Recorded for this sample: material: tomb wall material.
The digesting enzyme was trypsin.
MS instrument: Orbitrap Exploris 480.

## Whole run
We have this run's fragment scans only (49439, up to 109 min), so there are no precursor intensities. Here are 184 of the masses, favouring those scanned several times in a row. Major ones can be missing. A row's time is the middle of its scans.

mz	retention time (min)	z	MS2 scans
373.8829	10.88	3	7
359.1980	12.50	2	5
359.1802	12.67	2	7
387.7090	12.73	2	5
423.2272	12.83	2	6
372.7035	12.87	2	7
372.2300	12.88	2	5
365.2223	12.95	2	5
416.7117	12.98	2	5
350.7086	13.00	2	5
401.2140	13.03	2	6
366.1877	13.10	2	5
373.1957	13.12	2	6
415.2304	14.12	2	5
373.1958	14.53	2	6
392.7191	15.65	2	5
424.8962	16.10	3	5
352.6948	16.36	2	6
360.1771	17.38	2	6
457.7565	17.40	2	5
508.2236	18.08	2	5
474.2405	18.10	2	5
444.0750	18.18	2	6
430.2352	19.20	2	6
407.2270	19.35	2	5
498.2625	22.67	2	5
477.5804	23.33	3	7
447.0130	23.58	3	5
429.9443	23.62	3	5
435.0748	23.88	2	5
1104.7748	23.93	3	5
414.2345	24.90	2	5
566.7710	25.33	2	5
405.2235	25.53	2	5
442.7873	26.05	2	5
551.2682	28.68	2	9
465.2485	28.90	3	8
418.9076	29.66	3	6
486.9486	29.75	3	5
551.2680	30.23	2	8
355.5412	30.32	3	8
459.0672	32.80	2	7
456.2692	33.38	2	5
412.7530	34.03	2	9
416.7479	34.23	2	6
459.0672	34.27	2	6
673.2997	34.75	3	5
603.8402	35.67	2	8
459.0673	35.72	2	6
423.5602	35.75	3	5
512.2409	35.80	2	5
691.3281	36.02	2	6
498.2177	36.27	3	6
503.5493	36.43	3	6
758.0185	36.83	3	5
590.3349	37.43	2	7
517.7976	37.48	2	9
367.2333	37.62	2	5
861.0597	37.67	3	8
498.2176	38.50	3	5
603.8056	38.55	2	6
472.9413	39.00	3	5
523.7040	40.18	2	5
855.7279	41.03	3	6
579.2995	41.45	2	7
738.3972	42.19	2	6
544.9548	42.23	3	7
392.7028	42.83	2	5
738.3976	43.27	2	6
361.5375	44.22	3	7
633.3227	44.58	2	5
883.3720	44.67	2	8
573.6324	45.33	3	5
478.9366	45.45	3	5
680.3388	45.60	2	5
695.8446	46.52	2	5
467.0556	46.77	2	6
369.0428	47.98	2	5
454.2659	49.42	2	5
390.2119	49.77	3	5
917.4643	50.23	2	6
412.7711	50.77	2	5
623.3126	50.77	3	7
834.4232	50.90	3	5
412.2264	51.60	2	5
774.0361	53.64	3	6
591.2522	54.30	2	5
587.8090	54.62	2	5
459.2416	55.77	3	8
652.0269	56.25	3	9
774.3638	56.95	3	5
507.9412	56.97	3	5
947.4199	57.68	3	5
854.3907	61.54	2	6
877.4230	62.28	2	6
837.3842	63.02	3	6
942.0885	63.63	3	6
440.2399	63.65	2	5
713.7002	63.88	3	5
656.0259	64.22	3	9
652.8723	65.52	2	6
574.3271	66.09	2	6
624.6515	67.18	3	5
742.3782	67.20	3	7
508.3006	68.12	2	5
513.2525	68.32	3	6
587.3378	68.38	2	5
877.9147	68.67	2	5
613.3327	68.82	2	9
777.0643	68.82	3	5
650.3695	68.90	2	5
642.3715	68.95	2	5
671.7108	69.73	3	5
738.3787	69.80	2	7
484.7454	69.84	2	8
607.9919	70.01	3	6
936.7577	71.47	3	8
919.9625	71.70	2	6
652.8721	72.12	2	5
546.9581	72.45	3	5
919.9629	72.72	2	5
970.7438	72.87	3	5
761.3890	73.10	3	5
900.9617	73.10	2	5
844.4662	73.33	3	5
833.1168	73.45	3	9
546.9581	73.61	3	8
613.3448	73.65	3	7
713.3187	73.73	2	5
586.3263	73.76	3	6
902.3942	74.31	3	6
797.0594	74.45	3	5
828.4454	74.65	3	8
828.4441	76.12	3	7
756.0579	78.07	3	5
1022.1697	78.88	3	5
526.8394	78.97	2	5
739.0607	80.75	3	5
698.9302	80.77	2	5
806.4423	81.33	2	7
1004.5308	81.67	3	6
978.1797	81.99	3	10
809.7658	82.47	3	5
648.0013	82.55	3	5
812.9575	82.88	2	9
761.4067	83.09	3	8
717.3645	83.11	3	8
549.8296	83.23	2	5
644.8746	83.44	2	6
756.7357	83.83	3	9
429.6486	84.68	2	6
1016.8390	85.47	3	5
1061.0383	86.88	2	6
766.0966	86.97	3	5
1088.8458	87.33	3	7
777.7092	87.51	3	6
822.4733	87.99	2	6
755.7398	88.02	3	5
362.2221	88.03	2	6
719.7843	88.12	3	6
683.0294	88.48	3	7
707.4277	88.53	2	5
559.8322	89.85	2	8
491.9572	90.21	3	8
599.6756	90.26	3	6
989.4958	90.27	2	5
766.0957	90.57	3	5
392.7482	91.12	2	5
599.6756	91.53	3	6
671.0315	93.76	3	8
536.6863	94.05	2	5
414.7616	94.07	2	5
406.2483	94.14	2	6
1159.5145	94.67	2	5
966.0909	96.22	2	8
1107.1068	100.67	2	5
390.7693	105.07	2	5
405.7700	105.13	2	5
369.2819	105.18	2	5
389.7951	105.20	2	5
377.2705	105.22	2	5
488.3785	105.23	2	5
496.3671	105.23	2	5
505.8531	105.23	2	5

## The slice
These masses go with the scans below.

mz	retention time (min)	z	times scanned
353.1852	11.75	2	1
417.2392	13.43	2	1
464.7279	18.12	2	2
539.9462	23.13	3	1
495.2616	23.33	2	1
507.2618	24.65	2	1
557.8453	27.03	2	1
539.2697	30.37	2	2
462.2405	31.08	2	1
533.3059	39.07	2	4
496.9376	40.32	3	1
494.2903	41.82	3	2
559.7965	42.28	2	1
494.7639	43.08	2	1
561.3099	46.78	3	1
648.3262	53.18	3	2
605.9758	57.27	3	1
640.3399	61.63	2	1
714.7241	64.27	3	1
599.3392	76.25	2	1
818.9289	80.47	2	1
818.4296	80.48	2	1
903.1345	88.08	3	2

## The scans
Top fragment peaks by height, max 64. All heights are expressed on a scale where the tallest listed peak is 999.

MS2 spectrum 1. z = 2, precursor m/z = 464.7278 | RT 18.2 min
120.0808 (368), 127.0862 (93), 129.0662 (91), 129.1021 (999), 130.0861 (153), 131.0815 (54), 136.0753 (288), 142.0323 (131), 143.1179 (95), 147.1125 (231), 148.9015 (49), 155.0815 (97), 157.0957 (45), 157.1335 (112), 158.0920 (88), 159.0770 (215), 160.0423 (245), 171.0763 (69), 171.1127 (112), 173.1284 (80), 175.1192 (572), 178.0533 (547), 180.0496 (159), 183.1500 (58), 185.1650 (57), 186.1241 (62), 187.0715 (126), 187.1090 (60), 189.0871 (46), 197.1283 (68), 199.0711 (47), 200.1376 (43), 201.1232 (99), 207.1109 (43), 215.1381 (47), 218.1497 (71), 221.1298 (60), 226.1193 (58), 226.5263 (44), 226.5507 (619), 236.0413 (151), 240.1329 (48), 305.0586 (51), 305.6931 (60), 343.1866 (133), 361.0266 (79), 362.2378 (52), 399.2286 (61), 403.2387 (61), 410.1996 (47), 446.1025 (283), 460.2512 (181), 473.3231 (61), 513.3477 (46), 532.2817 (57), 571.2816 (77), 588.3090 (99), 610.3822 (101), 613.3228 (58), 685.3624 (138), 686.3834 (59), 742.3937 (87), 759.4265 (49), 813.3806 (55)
Peak assignments: 129.1021 is y1-H2O, 130.0861 is y1-NH3, 147.1125 is y1, 159.0770 is a2, 187.0715 is b2, 200.1376 is y2-H2O, 201.1232 is y2-NH3, 218.1497 is y2, 343.1866 is y6++, 460.2512 is y4, 571.2816 is y5-NH3, 588.3090 is y5, 685.3624 is y6
First choice: GEGPQNQAK (very strong, 99%)

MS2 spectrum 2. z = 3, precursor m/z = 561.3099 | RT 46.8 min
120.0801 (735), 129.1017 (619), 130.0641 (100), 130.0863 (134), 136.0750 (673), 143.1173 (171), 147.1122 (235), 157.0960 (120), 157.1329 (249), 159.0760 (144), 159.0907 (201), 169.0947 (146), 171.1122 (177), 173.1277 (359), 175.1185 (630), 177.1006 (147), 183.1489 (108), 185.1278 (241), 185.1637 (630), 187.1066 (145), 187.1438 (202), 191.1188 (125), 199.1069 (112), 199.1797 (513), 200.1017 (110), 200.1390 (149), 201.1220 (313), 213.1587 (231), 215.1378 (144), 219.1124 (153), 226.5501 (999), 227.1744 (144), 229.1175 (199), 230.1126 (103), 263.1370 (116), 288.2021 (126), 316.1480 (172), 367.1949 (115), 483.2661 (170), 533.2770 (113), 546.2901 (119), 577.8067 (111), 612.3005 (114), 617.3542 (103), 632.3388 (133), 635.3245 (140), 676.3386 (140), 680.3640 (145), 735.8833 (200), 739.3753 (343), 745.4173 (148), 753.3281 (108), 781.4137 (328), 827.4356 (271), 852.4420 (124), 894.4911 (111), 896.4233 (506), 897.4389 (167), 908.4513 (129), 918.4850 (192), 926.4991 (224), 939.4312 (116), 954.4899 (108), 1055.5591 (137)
Peak assignments: 175.1185 is y1, 185.1637 is a2, 213.1587 is b2, 483.2661 is y4, 577.8067 is y10++, 612.3005 is y5, 635.3245 is y11++, 827.4356 is y7, 926.4991 is y8, 1055.5591 is y9
First choice: VISLDVEVSKEPNPR (very strong, 99%)

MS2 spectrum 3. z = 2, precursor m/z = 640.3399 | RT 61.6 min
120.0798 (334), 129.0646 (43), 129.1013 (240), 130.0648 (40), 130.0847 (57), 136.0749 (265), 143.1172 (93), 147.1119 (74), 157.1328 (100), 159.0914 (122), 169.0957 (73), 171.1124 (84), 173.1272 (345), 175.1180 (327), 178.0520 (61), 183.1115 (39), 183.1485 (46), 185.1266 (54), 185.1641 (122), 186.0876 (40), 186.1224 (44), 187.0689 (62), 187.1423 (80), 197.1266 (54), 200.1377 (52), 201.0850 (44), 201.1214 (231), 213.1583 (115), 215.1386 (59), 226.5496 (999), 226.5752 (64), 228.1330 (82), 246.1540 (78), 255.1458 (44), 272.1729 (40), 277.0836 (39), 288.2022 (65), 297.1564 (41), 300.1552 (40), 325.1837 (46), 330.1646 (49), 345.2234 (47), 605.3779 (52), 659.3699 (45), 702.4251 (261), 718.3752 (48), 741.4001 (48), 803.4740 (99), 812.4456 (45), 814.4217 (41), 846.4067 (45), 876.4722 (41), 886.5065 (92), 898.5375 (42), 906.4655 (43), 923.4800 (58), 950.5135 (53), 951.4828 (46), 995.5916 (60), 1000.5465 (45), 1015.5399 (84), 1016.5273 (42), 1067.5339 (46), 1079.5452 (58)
Peak assignments: 120.0798 is imm. F, 173.1272 is a2, 175.1180 is y1, 183.1115 is b2-H2O, 201.1214 is b2, 246.1540 is y2, 330.1646 is b3, 345.2234 is y3, 605.3779 is y5, 702.4251 is y6, 803.4740 is y7, 886.5065 is y8-CH4SO, 950.5135 is y8, 1079.5452 is y9
First choice: SLEM[Oxidation]TPFIVAR (very strong, 99%)

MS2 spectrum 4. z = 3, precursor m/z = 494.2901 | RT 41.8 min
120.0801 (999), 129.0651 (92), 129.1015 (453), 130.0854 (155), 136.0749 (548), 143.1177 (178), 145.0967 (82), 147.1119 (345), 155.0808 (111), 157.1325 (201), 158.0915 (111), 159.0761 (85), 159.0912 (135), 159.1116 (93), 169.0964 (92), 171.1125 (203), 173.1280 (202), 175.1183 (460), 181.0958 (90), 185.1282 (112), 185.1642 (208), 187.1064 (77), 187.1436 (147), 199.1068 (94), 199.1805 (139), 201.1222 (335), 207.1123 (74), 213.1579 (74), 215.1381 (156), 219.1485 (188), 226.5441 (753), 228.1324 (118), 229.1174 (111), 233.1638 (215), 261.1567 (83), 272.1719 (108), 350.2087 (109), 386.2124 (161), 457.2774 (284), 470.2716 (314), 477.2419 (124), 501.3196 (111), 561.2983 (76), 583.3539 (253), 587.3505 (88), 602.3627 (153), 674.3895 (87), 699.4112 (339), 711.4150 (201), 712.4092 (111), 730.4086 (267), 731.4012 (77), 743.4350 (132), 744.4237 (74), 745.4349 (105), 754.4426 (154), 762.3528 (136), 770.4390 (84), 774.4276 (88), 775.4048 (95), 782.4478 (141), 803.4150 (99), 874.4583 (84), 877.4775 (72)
Peak assignments: 158.0915 is y1-NH3, 175.1183 is y1, 350.2087 is y6++, 470.2716 is b4, 501.3196 is y4, 583.3539 is b5, 602.3627 is y5, 699.4112 is y6, 711.4150 is b6, 770.4390 is y7, 782.4478 is b7
First choice: RALELQAPTVVQR (very strong, 99%)

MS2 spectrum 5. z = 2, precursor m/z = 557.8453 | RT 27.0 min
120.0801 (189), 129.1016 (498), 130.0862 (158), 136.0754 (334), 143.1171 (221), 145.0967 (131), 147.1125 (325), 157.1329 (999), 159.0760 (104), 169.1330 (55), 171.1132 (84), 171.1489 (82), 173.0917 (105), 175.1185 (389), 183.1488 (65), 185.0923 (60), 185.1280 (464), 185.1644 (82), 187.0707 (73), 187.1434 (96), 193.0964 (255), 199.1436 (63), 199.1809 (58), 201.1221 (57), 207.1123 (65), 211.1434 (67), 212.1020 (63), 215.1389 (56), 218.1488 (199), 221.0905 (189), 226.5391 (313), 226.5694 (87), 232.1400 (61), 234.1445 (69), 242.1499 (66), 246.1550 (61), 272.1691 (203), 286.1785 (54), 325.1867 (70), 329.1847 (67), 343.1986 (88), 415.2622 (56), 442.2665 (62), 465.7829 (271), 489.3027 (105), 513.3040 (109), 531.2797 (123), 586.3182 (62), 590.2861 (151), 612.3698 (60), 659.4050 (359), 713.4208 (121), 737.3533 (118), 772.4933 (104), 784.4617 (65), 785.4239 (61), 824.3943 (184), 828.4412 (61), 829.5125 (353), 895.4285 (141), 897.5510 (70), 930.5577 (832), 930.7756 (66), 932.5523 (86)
Peak assignments: 129.1016 is y1-H2O, 130.0862 is y1-NH3, 147.1125 is y1, 187.1434 is a2, 201.1221 is y2-NH3, 215.1389 is b2, 218.1488 is y2, 242.1499 is int. AGL, 286.1785 is b3, 325.1867 is b4-H2O, 329.1847 is int. GATV, 343.1986 is b4, 415.2622 is y9++, 442.2665 is y10-NH3++, 513.3040 is b6, 659.4050 is y7, 772.4933 is y8, 784.4617 is b9, 829.5125 is y9, 897.5510 is b10
First choice: LTAGLGATVLAK (very strong, 99%)

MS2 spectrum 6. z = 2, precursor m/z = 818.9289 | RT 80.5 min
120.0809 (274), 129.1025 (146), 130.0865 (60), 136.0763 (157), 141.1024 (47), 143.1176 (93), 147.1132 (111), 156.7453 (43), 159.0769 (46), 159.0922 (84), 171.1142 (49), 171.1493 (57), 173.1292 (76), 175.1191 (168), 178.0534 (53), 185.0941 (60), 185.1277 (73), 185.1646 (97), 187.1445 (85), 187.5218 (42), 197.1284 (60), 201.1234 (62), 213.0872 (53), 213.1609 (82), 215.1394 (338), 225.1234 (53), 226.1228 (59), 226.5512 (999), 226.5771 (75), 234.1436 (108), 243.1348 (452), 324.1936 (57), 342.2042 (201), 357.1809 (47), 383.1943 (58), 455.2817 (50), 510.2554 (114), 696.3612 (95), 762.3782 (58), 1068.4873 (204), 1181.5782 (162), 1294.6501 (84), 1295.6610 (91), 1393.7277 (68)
Peak assignments: 120.0809 is imm. F, 129.1025 is y1-H2O, 130.0865 is y1-NH3, 147.1132 is y1, 185.1646 is int. IV-CO, 213.1609 is int. IV, 215.1394 is a2, 225.1234 is b2-H2O, 234.1436 is y2, 243.1348 is b2, 324.1936 is b3-H2O, 342.2042 is b3, 357.1809 is int. LDQ, 455.2817 is b4, 510.2554 is y4, 696.3612 is y6, 1068.4873 is y9, 1181.5782 is y10, 1294.6501 is y11, 1295.6610 is y11 isotope, 1393.7277 is y12
First choice: EIVLLDQESVFESK selected as M+1 (very strong, 99%)

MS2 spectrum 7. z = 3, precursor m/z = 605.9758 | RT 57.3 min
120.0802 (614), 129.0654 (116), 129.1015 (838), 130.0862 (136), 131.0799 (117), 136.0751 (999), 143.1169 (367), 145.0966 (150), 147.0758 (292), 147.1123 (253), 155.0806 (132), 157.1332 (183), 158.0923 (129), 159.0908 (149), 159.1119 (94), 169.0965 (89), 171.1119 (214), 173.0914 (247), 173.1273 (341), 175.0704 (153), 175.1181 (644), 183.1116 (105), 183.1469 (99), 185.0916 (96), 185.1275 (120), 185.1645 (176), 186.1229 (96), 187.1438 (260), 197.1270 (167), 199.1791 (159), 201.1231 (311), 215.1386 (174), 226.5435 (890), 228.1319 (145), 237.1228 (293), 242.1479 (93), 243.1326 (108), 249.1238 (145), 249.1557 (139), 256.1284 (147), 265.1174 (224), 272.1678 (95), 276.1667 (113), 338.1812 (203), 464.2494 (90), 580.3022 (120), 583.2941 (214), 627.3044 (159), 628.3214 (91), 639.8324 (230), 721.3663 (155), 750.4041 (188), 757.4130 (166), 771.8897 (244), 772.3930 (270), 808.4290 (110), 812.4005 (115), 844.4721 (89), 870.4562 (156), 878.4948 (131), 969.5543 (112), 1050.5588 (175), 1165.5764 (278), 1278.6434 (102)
Peak assignments: 136.0751 is imm. Y, 147.0758 is a2, 158.0923 is y1-NH3, 175.0704 is b2, 175.1181 is y1, 256.1284 is b3-H2O, 338.1812 is y2, 580.3022 is y4, 583.2941 is y10++, 639.8324 is y11++, 721.3663 is y12++, 750.4041 is y6, 771.8897 is y13++, 772.3930 is y13++ isotope, 812.4005 is b15-H2O++, 878.4948 is y7, 1050.5588 is y9, 1165.5764 is y10
First choice: SSVTYIDGDKGILEYR (very strong, 99%)

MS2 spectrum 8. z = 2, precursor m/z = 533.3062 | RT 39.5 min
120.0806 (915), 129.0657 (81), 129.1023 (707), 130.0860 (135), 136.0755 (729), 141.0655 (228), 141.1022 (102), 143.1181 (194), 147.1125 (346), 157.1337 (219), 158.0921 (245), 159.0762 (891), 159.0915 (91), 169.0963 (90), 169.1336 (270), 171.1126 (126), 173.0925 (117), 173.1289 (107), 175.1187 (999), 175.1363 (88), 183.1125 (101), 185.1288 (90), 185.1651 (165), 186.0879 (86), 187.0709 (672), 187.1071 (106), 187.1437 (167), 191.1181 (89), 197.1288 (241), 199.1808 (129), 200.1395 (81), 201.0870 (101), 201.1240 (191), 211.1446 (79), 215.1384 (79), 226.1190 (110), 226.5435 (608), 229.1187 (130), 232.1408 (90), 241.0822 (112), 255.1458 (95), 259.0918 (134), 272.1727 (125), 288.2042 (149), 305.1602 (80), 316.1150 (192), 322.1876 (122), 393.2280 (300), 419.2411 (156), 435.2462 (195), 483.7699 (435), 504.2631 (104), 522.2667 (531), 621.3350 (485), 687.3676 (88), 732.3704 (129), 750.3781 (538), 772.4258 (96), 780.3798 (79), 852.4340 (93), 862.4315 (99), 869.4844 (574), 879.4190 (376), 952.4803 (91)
Peak assignments: no ion series assigned
First choice: unidentified

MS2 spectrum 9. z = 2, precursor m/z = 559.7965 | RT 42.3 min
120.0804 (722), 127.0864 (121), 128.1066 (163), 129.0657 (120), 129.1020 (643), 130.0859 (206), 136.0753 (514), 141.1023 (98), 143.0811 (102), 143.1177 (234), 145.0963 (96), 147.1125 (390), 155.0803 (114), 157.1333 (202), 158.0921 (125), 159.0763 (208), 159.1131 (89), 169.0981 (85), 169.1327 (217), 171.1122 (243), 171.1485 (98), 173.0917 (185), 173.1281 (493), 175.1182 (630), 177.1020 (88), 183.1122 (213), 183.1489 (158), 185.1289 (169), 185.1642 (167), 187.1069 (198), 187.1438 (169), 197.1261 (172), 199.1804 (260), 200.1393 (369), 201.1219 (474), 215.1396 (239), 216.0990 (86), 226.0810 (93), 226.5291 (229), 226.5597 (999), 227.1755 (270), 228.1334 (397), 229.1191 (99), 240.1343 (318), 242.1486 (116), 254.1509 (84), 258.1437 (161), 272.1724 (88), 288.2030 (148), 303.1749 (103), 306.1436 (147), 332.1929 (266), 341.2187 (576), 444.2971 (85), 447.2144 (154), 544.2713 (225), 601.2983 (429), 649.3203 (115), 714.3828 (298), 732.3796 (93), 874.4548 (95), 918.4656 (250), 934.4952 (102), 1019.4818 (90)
Peak assignments: 120.0804 is imm. F, 129.1020 is y1-H2O, 130.0859 is y1-NH3, 147.1125 is y1, 173.1281 is a2, 183.1122 is b2-H2O, 187.1069 is y2-NH3, 201.1219 is b2, 240.1343 is b3-H2O, 258.1437 is b3, 306.1436 is int. TGF, 332.1929 is y4, 447.2144 is y5, 544.2713 is y6, 601.2983 is y7, 714.3828 is y8, 918.4656 is y10
First choice: VTGFLGPN[Deamidated]GAGK (very strong, 98%)

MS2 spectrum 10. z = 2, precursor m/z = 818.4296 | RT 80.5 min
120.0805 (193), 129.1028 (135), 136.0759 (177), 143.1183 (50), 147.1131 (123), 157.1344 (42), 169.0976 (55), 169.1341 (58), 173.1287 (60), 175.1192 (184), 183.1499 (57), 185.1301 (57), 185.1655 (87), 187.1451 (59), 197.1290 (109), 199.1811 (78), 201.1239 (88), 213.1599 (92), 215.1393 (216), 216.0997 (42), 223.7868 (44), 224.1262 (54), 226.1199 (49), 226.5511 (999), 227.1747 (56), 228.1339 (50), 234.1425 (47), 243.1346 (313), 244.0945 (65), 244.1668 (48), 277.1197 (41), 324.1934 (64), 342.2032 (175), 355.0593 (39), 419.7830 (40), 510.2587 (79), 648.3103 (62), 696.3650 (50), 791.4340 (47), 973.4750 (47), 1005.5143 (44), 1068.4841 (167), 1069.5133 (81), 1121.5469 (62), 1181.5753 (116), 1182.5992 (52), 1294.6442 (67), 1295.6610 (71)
Peak assignments: 120.0805 is imm. F, 129.1028 is y1-H2O, 147.1131 is y1, 215.1393 is a2, 234.1425 is y2, 243.1346 is b2, 324.1934 is b3-H2O, 342.2032 is b3, 510.2587 is y4, 696.3650 is y6, 1068.4841 is y9, 1181.5753 is y10, 1294.6442 is y11
First choice: EIVLLDQESVFESK (very strong, 99%)

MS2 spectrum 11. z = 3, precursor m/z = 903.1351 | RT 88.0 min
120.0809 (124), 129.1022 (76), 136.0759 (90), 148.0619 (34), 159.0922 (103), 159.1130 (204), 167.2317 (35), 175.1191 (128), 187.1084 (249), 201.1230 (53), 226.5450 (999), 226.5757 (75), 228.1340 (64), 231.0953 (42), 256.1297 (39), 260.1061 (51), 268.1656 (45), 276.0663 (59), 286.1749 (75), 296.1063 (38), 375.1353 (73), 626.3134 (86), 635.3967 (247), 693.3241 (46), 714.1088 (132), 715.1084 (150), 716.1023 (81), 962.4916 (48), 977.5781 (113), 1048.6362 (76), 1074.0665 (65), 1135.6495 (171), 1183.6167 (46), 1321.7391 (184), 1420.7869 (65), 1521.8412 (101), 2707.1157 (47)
Peak assignments: 159.0922 is imm. W, 159.1130 is a2, 175.1191 is y1, 187.1084 is b2, 201.1230 is int. TV, 256.1297 is int. PTG, 260.1061 is int. VC[Carbamidomethyl], 268.1656 is b3-H2O, 276.0663 is int. C[Carbamidomethyl]D, 286.1749 is b3, 626.3134 is int. PTGEQI, 635.3967 is y5, 977.5781 is y8, 1048.6362 is y9, 1074.0665 is y19++, 1135.6495 is y10, 1321.7391 is y11, 1420.7869 is y12, 1521.8412 is y13
First choice: SVVC[Carbamidomethyl]DPTGEQITVWSATQIPHILR (strong, 90%)

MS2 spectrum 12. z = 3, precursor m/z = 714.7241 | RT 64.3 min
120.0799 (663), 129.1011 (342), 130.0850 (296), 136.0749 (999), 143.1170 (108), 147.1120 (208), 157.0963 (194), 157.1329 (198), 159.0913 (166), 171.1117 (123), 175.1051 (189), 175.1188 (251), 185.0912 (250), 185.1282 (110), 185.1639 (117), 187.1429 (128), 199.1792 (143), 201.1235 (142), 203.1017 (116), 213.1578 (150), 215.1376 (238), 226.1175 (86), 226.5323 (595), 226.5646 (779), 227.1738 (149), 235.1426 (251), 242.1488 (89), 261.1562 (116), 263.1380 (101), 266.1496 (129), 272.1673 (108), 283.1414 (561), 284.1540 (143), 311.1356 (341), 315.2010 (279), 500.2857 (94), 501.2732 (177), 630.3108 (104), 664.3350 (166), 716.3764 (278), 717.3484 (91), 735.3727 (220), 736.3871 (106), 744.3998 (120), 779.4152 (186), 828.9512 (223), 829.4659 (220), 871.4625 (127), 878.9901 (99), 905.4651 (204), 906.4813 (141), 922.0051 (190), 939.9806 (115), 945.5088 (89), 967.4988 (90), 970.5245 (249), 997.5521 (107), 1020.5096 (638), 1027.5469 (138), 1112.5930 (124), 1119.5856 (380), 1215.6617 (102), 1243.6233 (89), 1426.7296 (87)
Peak assignments: 120.0799 is imm. F, 129.1011 is y1-H2O, 130.0850 is y1-NH3, 147.1120 is y1, 175.1051 is a2, 185.0912 is b2-H2O, 201.1235 is y2-NH3, 203.1017 is b2, 315.2010 is y3, 500.2857 is y5, 735.3727 is y14-NH3++, 779.4152 is y15++, 828.9512 is y16++, 905.4651 is b18-H2O++, 922.0051 is y18++, 970.5245 is y19++, 997.5521 is y10, 1112.5930 is y11
First choice: TTPSVVAFARN[Deamidated]GEVLVGQPAK (strong, 85%) or anything else (very weak, 15%)

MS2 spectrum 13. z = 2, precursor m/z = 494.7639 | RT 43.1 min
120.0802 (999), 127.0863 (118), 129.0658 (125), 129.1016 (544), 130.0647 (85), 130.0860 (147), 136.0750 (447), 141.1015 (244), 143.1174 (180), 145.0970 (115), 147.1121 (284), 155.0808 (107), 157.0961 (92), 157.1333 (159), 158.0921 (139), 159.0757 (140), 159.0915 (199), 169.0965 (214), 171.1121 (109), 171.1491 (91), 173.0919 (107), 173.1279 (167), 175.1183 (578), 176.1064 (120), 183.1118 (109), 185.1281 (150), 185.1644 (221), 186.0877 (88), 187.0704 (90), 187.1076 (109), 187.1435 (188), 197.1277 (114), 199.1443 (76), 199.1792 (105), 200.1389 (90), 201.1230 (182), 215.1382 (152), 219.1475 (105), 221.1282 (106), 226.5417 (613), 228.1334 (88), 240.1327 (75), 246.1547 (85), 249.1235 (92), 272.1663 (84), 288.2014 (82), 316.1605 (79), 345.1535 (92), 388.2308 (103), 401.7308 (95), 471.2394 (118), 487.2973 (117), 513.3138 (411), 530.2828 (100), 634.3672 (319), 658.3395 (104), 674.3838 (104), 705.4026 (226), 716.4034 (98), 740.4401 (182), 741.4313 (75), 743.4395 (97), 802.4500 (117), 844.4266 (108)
Peak assignments: 120.0802 is imm. F, 158.0921 is y1-NH3, 159.0757 is a2, 175.1183 is y1, 187.0704 is b2, 240.1327 is int. APA, 388.2308 is y3, 401.7308 is y7++, 487.2973 is y4, 634.3672 is y5, 705.4026 is y6, 802.4500 is y7
First choice: DAPAFVVNR (strong, 90%)

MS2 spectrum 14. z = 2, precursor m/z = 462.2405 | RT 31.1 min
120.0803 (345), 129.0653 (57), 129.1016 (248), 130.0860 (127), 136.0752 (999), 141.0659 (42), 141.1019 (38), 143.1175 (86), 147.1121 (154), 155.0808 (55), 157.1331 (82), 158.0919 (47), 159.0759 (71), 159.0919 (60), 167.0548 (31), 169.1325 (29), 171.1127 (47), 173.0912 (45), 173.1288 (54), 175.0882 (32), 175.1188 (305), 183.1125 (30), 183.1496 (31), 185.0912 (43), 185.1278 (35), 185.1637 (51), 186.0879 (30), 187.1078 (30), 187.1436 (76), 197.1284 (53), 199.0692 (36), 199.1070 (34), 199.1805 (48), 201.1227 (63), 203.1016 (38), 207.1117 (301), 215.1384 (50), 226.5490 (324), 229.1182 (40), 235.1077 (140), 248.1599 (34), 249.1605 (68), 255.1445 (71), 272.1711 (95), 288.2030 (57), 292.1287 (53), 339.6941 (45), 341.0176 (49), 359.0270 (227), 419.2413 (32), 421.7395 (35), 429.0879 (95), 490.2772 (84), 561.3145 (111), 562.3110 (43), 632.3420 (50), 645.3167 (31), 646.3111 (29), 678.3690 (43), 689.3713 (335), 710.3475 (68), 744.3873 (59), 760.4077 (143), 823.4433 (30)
Peak assignments: 120.0803 is imm. F, 129.0653 is int. AG, 136.0752 is imm. Y, 158.0919 is y1-NH3, 175.1188 is y1, 207.1117 is a2, 235.1077 is b2, 255.1445 is y2-NH3, 272.1711 is y2, 292.1287 is b3, 419.2413 is y3, 490.2772 is y4, 561.3145 is y5, 689.3713 is y7, 760.4077 is y8
First choice: YAGAAAFPR (very strong, 99%)

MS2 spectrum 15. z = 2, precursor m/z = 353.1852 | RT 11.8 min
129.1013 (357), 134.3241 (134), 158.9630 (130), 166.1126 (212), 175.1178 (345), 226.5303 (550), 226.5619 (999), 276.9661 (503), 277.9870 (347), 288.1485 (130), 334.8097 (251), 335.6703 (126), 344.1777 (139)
Peak assignments: 175.1178 is y1, 344.1777 is prec-H2O++
First choice: KGGSSNR (weak, 45%) or anything else (weak, 55%)

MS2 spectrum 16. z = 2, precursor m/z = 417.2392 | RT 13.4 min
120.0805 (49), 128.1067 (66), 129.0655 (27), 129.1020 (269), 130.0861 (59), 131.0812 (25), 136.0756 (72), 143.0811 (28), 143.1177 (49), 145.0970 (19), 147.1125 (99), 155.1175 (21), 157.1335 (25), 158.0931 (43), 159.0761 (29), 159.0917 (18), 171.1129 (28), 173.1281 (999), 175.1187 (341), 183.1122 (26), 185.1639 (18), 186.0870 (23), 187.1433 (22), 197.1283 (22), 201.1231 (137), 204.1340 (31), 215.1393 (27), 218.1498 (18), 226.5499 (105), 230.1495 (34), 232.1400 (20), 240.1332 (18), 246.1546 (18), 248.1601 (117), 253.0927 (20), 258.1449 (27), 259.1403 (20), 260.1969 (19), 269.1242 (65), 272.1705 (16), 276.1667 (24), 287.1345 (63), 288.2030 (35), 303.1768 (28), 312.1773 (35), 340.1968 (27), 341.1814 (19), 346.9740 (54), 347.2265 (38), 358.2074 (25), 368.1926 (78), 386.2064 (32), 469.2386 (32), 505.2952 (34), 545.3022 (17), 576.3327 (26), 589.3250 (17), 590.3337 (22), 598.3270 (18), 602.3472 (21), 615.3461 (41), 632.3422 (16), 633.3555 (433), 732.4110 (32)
Peak assignments: 129.0655 is int. GA, 129.1020 is y1-H2O, 130.0861 is y1-NH3, 131.0812 is int. GT-CO, 147.1125 is y1, 159.0761 is int. GT, 173.1281 is a2, 183.1122 is b2-H2O, 186.0870 is int. GAG, 201.1231 is b2, 230.1495 is a3, 240.1332 is b3-H2O, 248.1601 is y2, 258.1449 is b3, 287.1345 is int. GAGT, 347.2265 is y3, 358.2074 is y8-NH3++, 368.1926 is b5-H2O, 386.2064 is b5, 469.2386 is b6-H2O, 505.2952 is y5, 576.3327 is y6, 615.3461 is y7-H2O, 633.3555 is y7
First choice: TVGAGTVTK (very strong, 98%)

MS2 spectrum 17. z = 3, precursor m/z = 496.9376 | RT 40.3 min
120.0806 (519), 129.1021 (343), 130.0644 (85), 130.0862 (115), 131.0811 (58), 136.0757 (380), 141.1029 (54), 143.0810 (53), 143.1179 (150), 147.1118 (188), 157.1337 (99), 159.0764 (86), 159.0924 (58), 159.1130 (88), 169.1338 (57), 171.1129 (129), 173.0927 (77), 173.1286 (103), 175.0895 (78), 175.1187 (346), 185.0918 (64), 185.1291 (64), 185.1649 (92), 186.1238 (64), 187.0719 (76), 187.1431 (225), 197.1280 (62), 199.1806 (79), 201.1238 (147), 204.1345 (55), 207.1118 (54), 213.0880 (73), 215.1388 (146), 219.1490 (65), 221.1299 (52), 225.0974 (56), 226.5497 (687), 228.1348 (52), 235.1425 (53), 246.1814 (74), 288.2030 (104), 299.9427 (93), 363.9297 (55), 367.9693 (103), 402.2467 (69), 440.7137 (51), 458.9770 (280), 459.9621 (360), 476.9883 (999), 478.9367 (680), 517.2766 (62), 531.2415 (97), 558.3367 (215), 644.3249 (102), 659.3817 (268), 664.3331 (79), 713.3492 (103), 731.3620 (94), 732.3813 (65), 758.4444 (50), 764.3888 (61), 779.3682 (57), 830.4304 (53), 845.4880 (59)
Peak assignments: 159.0764 is a2, 175.1187 is y1, 187.0719 is b2, 288.2030 is y2, 531.2415 is b5, 558.3367 is y5, 644.3249 is b6, 659.3817 is y6, 713.3492 is b7-H2O, 731.3620 is b7, 758.4444 is y7, 830.4304 is b8, 845.4880 is y8
First choice: EGKDTISVTGNVLR (very strong, 99%)

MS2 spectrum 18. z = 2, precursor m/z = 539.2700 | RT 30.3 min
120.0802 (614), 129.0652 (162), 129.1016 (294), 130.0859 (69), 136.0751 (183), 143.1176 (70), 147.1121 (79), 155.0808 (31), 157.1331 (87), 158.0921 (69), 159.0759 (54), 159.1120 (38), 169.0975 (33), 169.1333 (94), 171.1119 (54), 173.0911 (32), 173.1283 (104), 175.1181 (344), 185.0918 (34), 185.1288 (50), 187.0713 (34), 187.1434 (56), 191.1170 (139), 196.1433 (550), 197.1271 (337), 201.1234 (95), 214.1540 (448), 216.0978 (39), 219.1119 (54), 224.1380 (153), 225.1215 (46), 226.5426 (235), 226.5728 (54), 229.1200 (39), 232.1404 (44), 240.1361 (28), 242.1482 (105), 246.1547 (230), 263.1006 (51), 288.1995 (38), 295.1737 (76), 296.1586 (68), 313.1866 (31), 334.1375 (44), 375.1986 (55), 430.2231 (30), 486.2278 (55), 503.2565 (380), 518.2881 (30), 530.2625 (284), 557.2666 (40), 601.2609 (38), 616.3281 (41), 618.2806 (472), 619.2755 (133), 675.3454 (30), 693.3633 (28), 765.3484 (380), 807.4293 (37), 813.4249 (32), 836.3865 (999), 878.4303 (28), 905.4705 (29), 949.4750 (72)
Peak assignments: 120.0802 is imm. F, 157.1331 is int. IA-CO, 158.0921 is y1-NH3, 175.1181 is y1, 185.1288 is int. IA, 191.1170 is int. AF-CO, 214.1540 is a2, 219.1119 is int. AF, 224.1380 is b2-H2O, 225.1215 is b2-NH3, 242.1482 is b2, 246.1547 is y2, 263.1006 is int. FD, 295.1737 is b3-H2O, 296.1586 is b3-NH3, 313.1866 is b3, 334.1375 is int. AFD, 375.1986 is y3, 486.2278 is y4-NH3, 503.2565 is y4, 530.2625 is prec-H2O++, 557.2666 is b5-H2O, 601.2609 is y5-NH3, 618.2806 is y5, 765.3484 is y6, 836.3865 is y7, 949.4750 is y8
First choice: QIAFDQEAR (very strong, 99%)

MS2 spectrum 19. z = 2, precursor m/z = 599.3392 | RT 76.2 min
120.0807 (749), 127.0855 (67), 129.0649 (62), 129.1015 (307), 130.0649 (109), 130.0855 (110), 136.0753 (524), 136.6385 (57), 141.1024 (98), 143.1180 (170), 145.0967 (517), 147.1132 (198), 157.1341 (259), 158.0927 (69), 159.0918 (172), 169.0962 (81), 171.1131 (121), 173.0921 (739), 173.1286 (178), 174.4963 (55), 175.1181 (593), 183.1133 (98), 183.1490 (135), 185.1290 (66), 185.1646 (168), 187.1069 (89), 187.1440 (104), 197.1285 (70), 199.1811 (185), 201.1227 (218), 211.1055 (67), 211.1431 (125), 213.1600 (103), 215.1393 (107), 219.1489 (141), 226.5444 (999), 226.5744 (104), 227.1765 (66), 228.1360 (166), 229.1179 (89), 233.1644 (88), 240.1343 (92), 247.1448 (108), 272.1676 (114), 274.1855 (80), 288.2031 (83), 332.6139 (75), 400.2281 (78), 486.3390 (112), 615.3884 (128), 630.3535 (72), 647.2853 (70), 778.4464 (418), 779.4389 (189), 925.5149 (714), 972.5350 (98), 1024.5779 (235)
Peak assignments: 120.0807 is imm. F, 136.0753 is imm. Y, 143.1180 is int. AV-CO, 145.0967 is a2, 158.0927 is y1-NH3, 171.1131 is int. AV, 173.0921 is b2, 175.1181 is y1, 185.1646 is int. VL-CO, 201.1227 is int. EV-CO, 211.1055 is int. EV-H2O, 213.1600 is int. VL, 219.1489 is int. VF-CO, 229.1179 is int. EV, 247.1448 is int. VF, 274.1855 is y2, 486.3390 is y4, 615.3884 is y5, 778.4464 is y6, 925.5149 is y7, 1024.5779 is y8
First choice: TAVFYEVLVR selected as M+1 (very strong, 99%)

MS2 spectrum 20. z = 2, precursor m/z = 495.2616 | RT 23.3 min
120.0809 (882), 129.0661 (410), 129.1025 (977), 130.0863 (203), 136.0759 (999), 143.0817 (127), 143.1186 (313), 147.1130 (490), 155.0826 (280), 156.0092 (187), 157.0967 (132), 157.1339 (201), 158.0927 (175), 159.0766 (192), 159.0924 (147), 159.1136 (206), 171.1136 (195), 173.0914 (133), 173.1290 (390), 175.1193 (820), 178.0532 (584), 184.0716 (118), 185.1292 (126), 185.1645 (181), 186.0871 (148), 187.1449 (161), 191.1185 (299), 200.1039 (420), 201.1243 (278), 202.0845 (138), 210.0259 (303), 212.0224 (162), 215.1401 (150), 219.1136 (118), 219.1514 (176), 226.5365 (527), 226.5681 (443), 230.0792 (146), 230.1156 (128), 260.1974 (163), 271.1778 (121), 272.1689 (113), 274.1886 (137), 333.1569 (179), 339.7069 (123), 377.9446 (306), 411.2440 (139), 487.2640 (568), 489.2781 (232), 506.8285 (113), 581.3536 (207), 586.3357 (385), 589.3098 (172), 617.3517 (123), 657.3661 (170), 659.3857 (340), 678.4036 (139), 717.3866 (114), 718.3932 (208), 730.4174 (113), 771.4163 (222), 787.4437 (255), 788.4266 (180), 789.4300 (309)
Peak assignments: 120.0809 is imm. F, 158.0927 is y1-NH3, 175.1193 is y1, 191.1185 is a2, 219.1136 is b2, 272.1689 is y2, 333.1569 is b3, 487.2640 is y5, 586.3357 is y6, 657.3661 is y7, 771.4163 is y8
First choice: AFNAVGGTPR (strong, 85%) or anything else (very weak, 15%)

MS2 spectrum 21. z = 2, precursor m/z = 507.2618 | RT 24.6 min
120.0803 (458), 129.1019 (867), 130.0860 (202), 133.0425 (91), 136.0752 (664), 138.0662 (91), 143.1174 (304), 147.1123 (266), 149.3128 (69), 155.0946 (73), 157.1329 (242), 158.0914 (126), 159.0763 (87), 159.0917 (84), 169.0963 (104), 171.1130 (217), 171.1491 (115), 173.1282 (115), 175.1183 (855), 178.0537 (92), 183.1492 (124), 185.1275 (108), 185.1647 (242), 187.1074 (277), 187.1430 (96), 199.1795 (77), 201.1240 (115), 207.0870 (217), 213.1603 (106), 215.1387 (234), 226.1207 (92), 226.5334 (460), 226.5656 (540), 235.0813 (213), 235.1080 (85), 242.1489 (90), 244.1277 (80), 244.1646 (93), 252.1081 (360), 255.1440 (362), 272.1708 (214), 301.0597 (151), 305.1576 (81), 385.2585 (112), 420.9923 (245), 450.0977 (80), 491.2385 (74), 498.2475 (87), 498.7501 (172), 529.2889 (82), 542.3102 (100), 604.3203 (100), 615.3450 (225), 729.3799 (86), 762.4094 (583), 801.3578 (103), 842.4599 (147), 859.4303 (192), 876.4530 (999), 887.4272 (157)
Peak assignments: 120.0803 is imm. F, 158.0914 is y1-NH3, 175.1183 is y1, 235.0813 is b2-NH3, 252.1081 is b2, 255.1440 is y2-NH3, 272.1708 is y2, 385.2585 is y3, 498.7501 is prec-NH3++, 615.3450 is y5, 762.4094 is y6, 859.4303 is y7-NH3, 876.4530 is y7
First choice: HNFTELPR (very strong, 99%)

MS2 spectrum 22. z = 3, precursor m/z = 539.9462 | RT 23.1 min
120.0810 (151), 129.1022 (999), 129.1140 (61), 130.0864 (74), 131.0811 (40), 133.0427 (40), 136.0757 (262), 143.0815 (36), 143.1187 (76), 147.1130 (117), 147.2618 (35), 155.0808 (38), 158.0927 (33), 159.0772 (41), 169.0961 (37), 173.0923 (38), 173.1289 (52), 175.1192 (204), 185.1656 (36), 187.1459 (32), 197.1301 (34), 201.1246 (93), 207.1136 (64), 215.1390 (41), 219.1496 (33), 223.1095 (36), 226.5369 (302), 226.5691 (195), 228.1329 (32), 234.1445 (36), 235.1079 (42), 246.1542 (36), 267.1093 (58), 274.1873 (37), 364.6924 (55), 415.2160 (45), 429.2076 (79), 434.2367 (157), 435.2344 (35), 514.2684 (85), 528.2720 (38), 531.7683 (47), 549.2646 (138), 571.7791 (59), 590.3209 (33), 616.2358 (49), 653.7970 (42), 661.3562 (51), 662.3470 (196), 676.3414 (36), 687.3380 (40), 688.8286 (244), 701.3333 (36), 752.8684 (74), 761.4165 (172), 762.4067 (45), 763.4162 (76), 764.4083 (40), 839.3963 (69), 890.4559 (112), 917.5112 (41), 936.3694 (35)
Peak assignments: 129.1140 is imm. R, 136.0757 is imm. Y, 158.0927 is y1-NH3, 175.1192 is y1, 246.1542 is y2, 364.6924 is b6++, 429.2076 is b7++, 434.2367 is y4, 514.2684 is y9++, 549.2646 is y5, 571.7791 is y10++, 662.3470 is y6, 688.8286 is y12++, 752.8684 is y13++, 761.4165 is y7, 839.3963 is b7-H2O, 890.4559 is y8
First choice: LKAYDHEVIDTSAR (very strong, 99%)

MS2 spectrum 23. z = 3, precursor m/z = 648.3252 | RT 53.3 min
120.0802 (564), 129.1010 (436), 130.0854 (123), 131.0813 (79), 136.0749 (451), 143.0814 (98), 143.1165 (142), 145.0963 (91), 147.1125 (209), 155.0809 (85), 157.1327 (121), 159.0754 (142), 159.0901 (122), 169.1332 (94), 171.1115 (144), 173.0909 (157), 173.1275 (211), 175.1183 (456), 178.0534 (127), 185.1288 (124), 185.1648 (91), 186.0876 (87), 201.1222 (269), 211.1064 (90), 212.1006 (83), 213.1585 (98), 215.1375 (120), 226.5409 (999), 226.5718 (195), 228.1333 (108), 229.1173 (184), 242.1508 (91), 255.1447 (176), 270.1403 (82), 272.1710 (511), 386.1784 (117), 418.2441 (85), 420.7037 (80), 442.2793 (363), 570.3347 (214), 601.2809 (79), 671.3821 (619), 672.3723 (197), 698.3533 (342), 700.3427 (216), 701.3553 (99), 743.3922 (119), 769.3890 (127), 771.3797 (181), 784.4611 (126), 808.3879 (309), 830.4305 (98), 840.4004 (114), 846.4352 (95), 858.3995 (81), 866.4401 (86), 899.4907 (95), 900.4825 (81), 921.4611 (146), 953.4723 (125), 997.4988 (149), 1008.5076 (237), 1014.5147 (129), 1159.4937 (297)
Peak assignments: 120.0802 is imm. F, 175.1183 is y1, 228.1333 is int. GVA, 255.1447 is y2-NH3, 272.1710 is y2, 386.1784 is b3, 420.7037 is b9-H2O++, 442.2793 is y4, 570.3347 is y5, 601.2809 is b6, 671.3821 is y6, 700.3427 is b7, 771.3797 is b8, 784.4611 is y7, 840.4004 is b9-H2O, 858.3995 is b9, 899.4907 is y8, 921.4611 is y18++, 997.4988 is y9-NH3, 1014.5147 is y9, 1159.4937 is b12
First choice: TFHTGGVASADDITQGLPR (very strong, 99%)

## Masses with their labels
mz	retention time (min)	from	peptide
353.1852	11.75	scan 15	KGGSSNR (only a guess)
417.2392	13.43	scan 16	TVGAGTVTK
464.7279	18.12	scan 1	GEGPQNQAK
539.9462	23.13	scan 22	LKAYDHEVIDTSAR
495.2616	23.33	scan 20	AFNAVGGTPR
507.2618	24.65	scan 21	HNFTELPR
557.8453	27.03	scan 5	LTAGLGATVLAK
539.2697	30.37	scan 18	QIAFDQEAR
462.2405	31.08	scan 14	YAGAAAFPR
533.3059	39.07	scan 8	unassigned
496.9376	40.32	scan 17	EGKDTISVTGNVLR
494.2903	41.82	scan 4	RALELQAPTVVQR
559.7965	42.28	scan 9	VTGFLGPN[Deamidated]GAGK
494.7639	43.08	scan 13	DAPAFVVNR
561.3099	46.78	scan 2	VISLDVEVSKEPNPR
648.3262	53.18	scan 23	TFHTGGVASADDITQGLPR
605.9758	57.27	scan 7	SSVTYIDGDKGILEYR
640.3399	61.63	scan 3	SLEM[Oxidation]TPFIVAR
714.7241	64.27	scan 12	TTPSVVAFARN[Deamidated]GEVLVGQPAK
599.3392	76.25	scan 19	TAVFYEVLVR selected as M+1
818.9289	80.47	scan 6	EIVLLDQESVFESK selected as M+1
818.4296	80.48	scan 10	EIVLLDQESVFESK
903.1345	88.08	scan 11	SVVC[Carbamidomethyl]DPTGEQITVWSATQIPHILR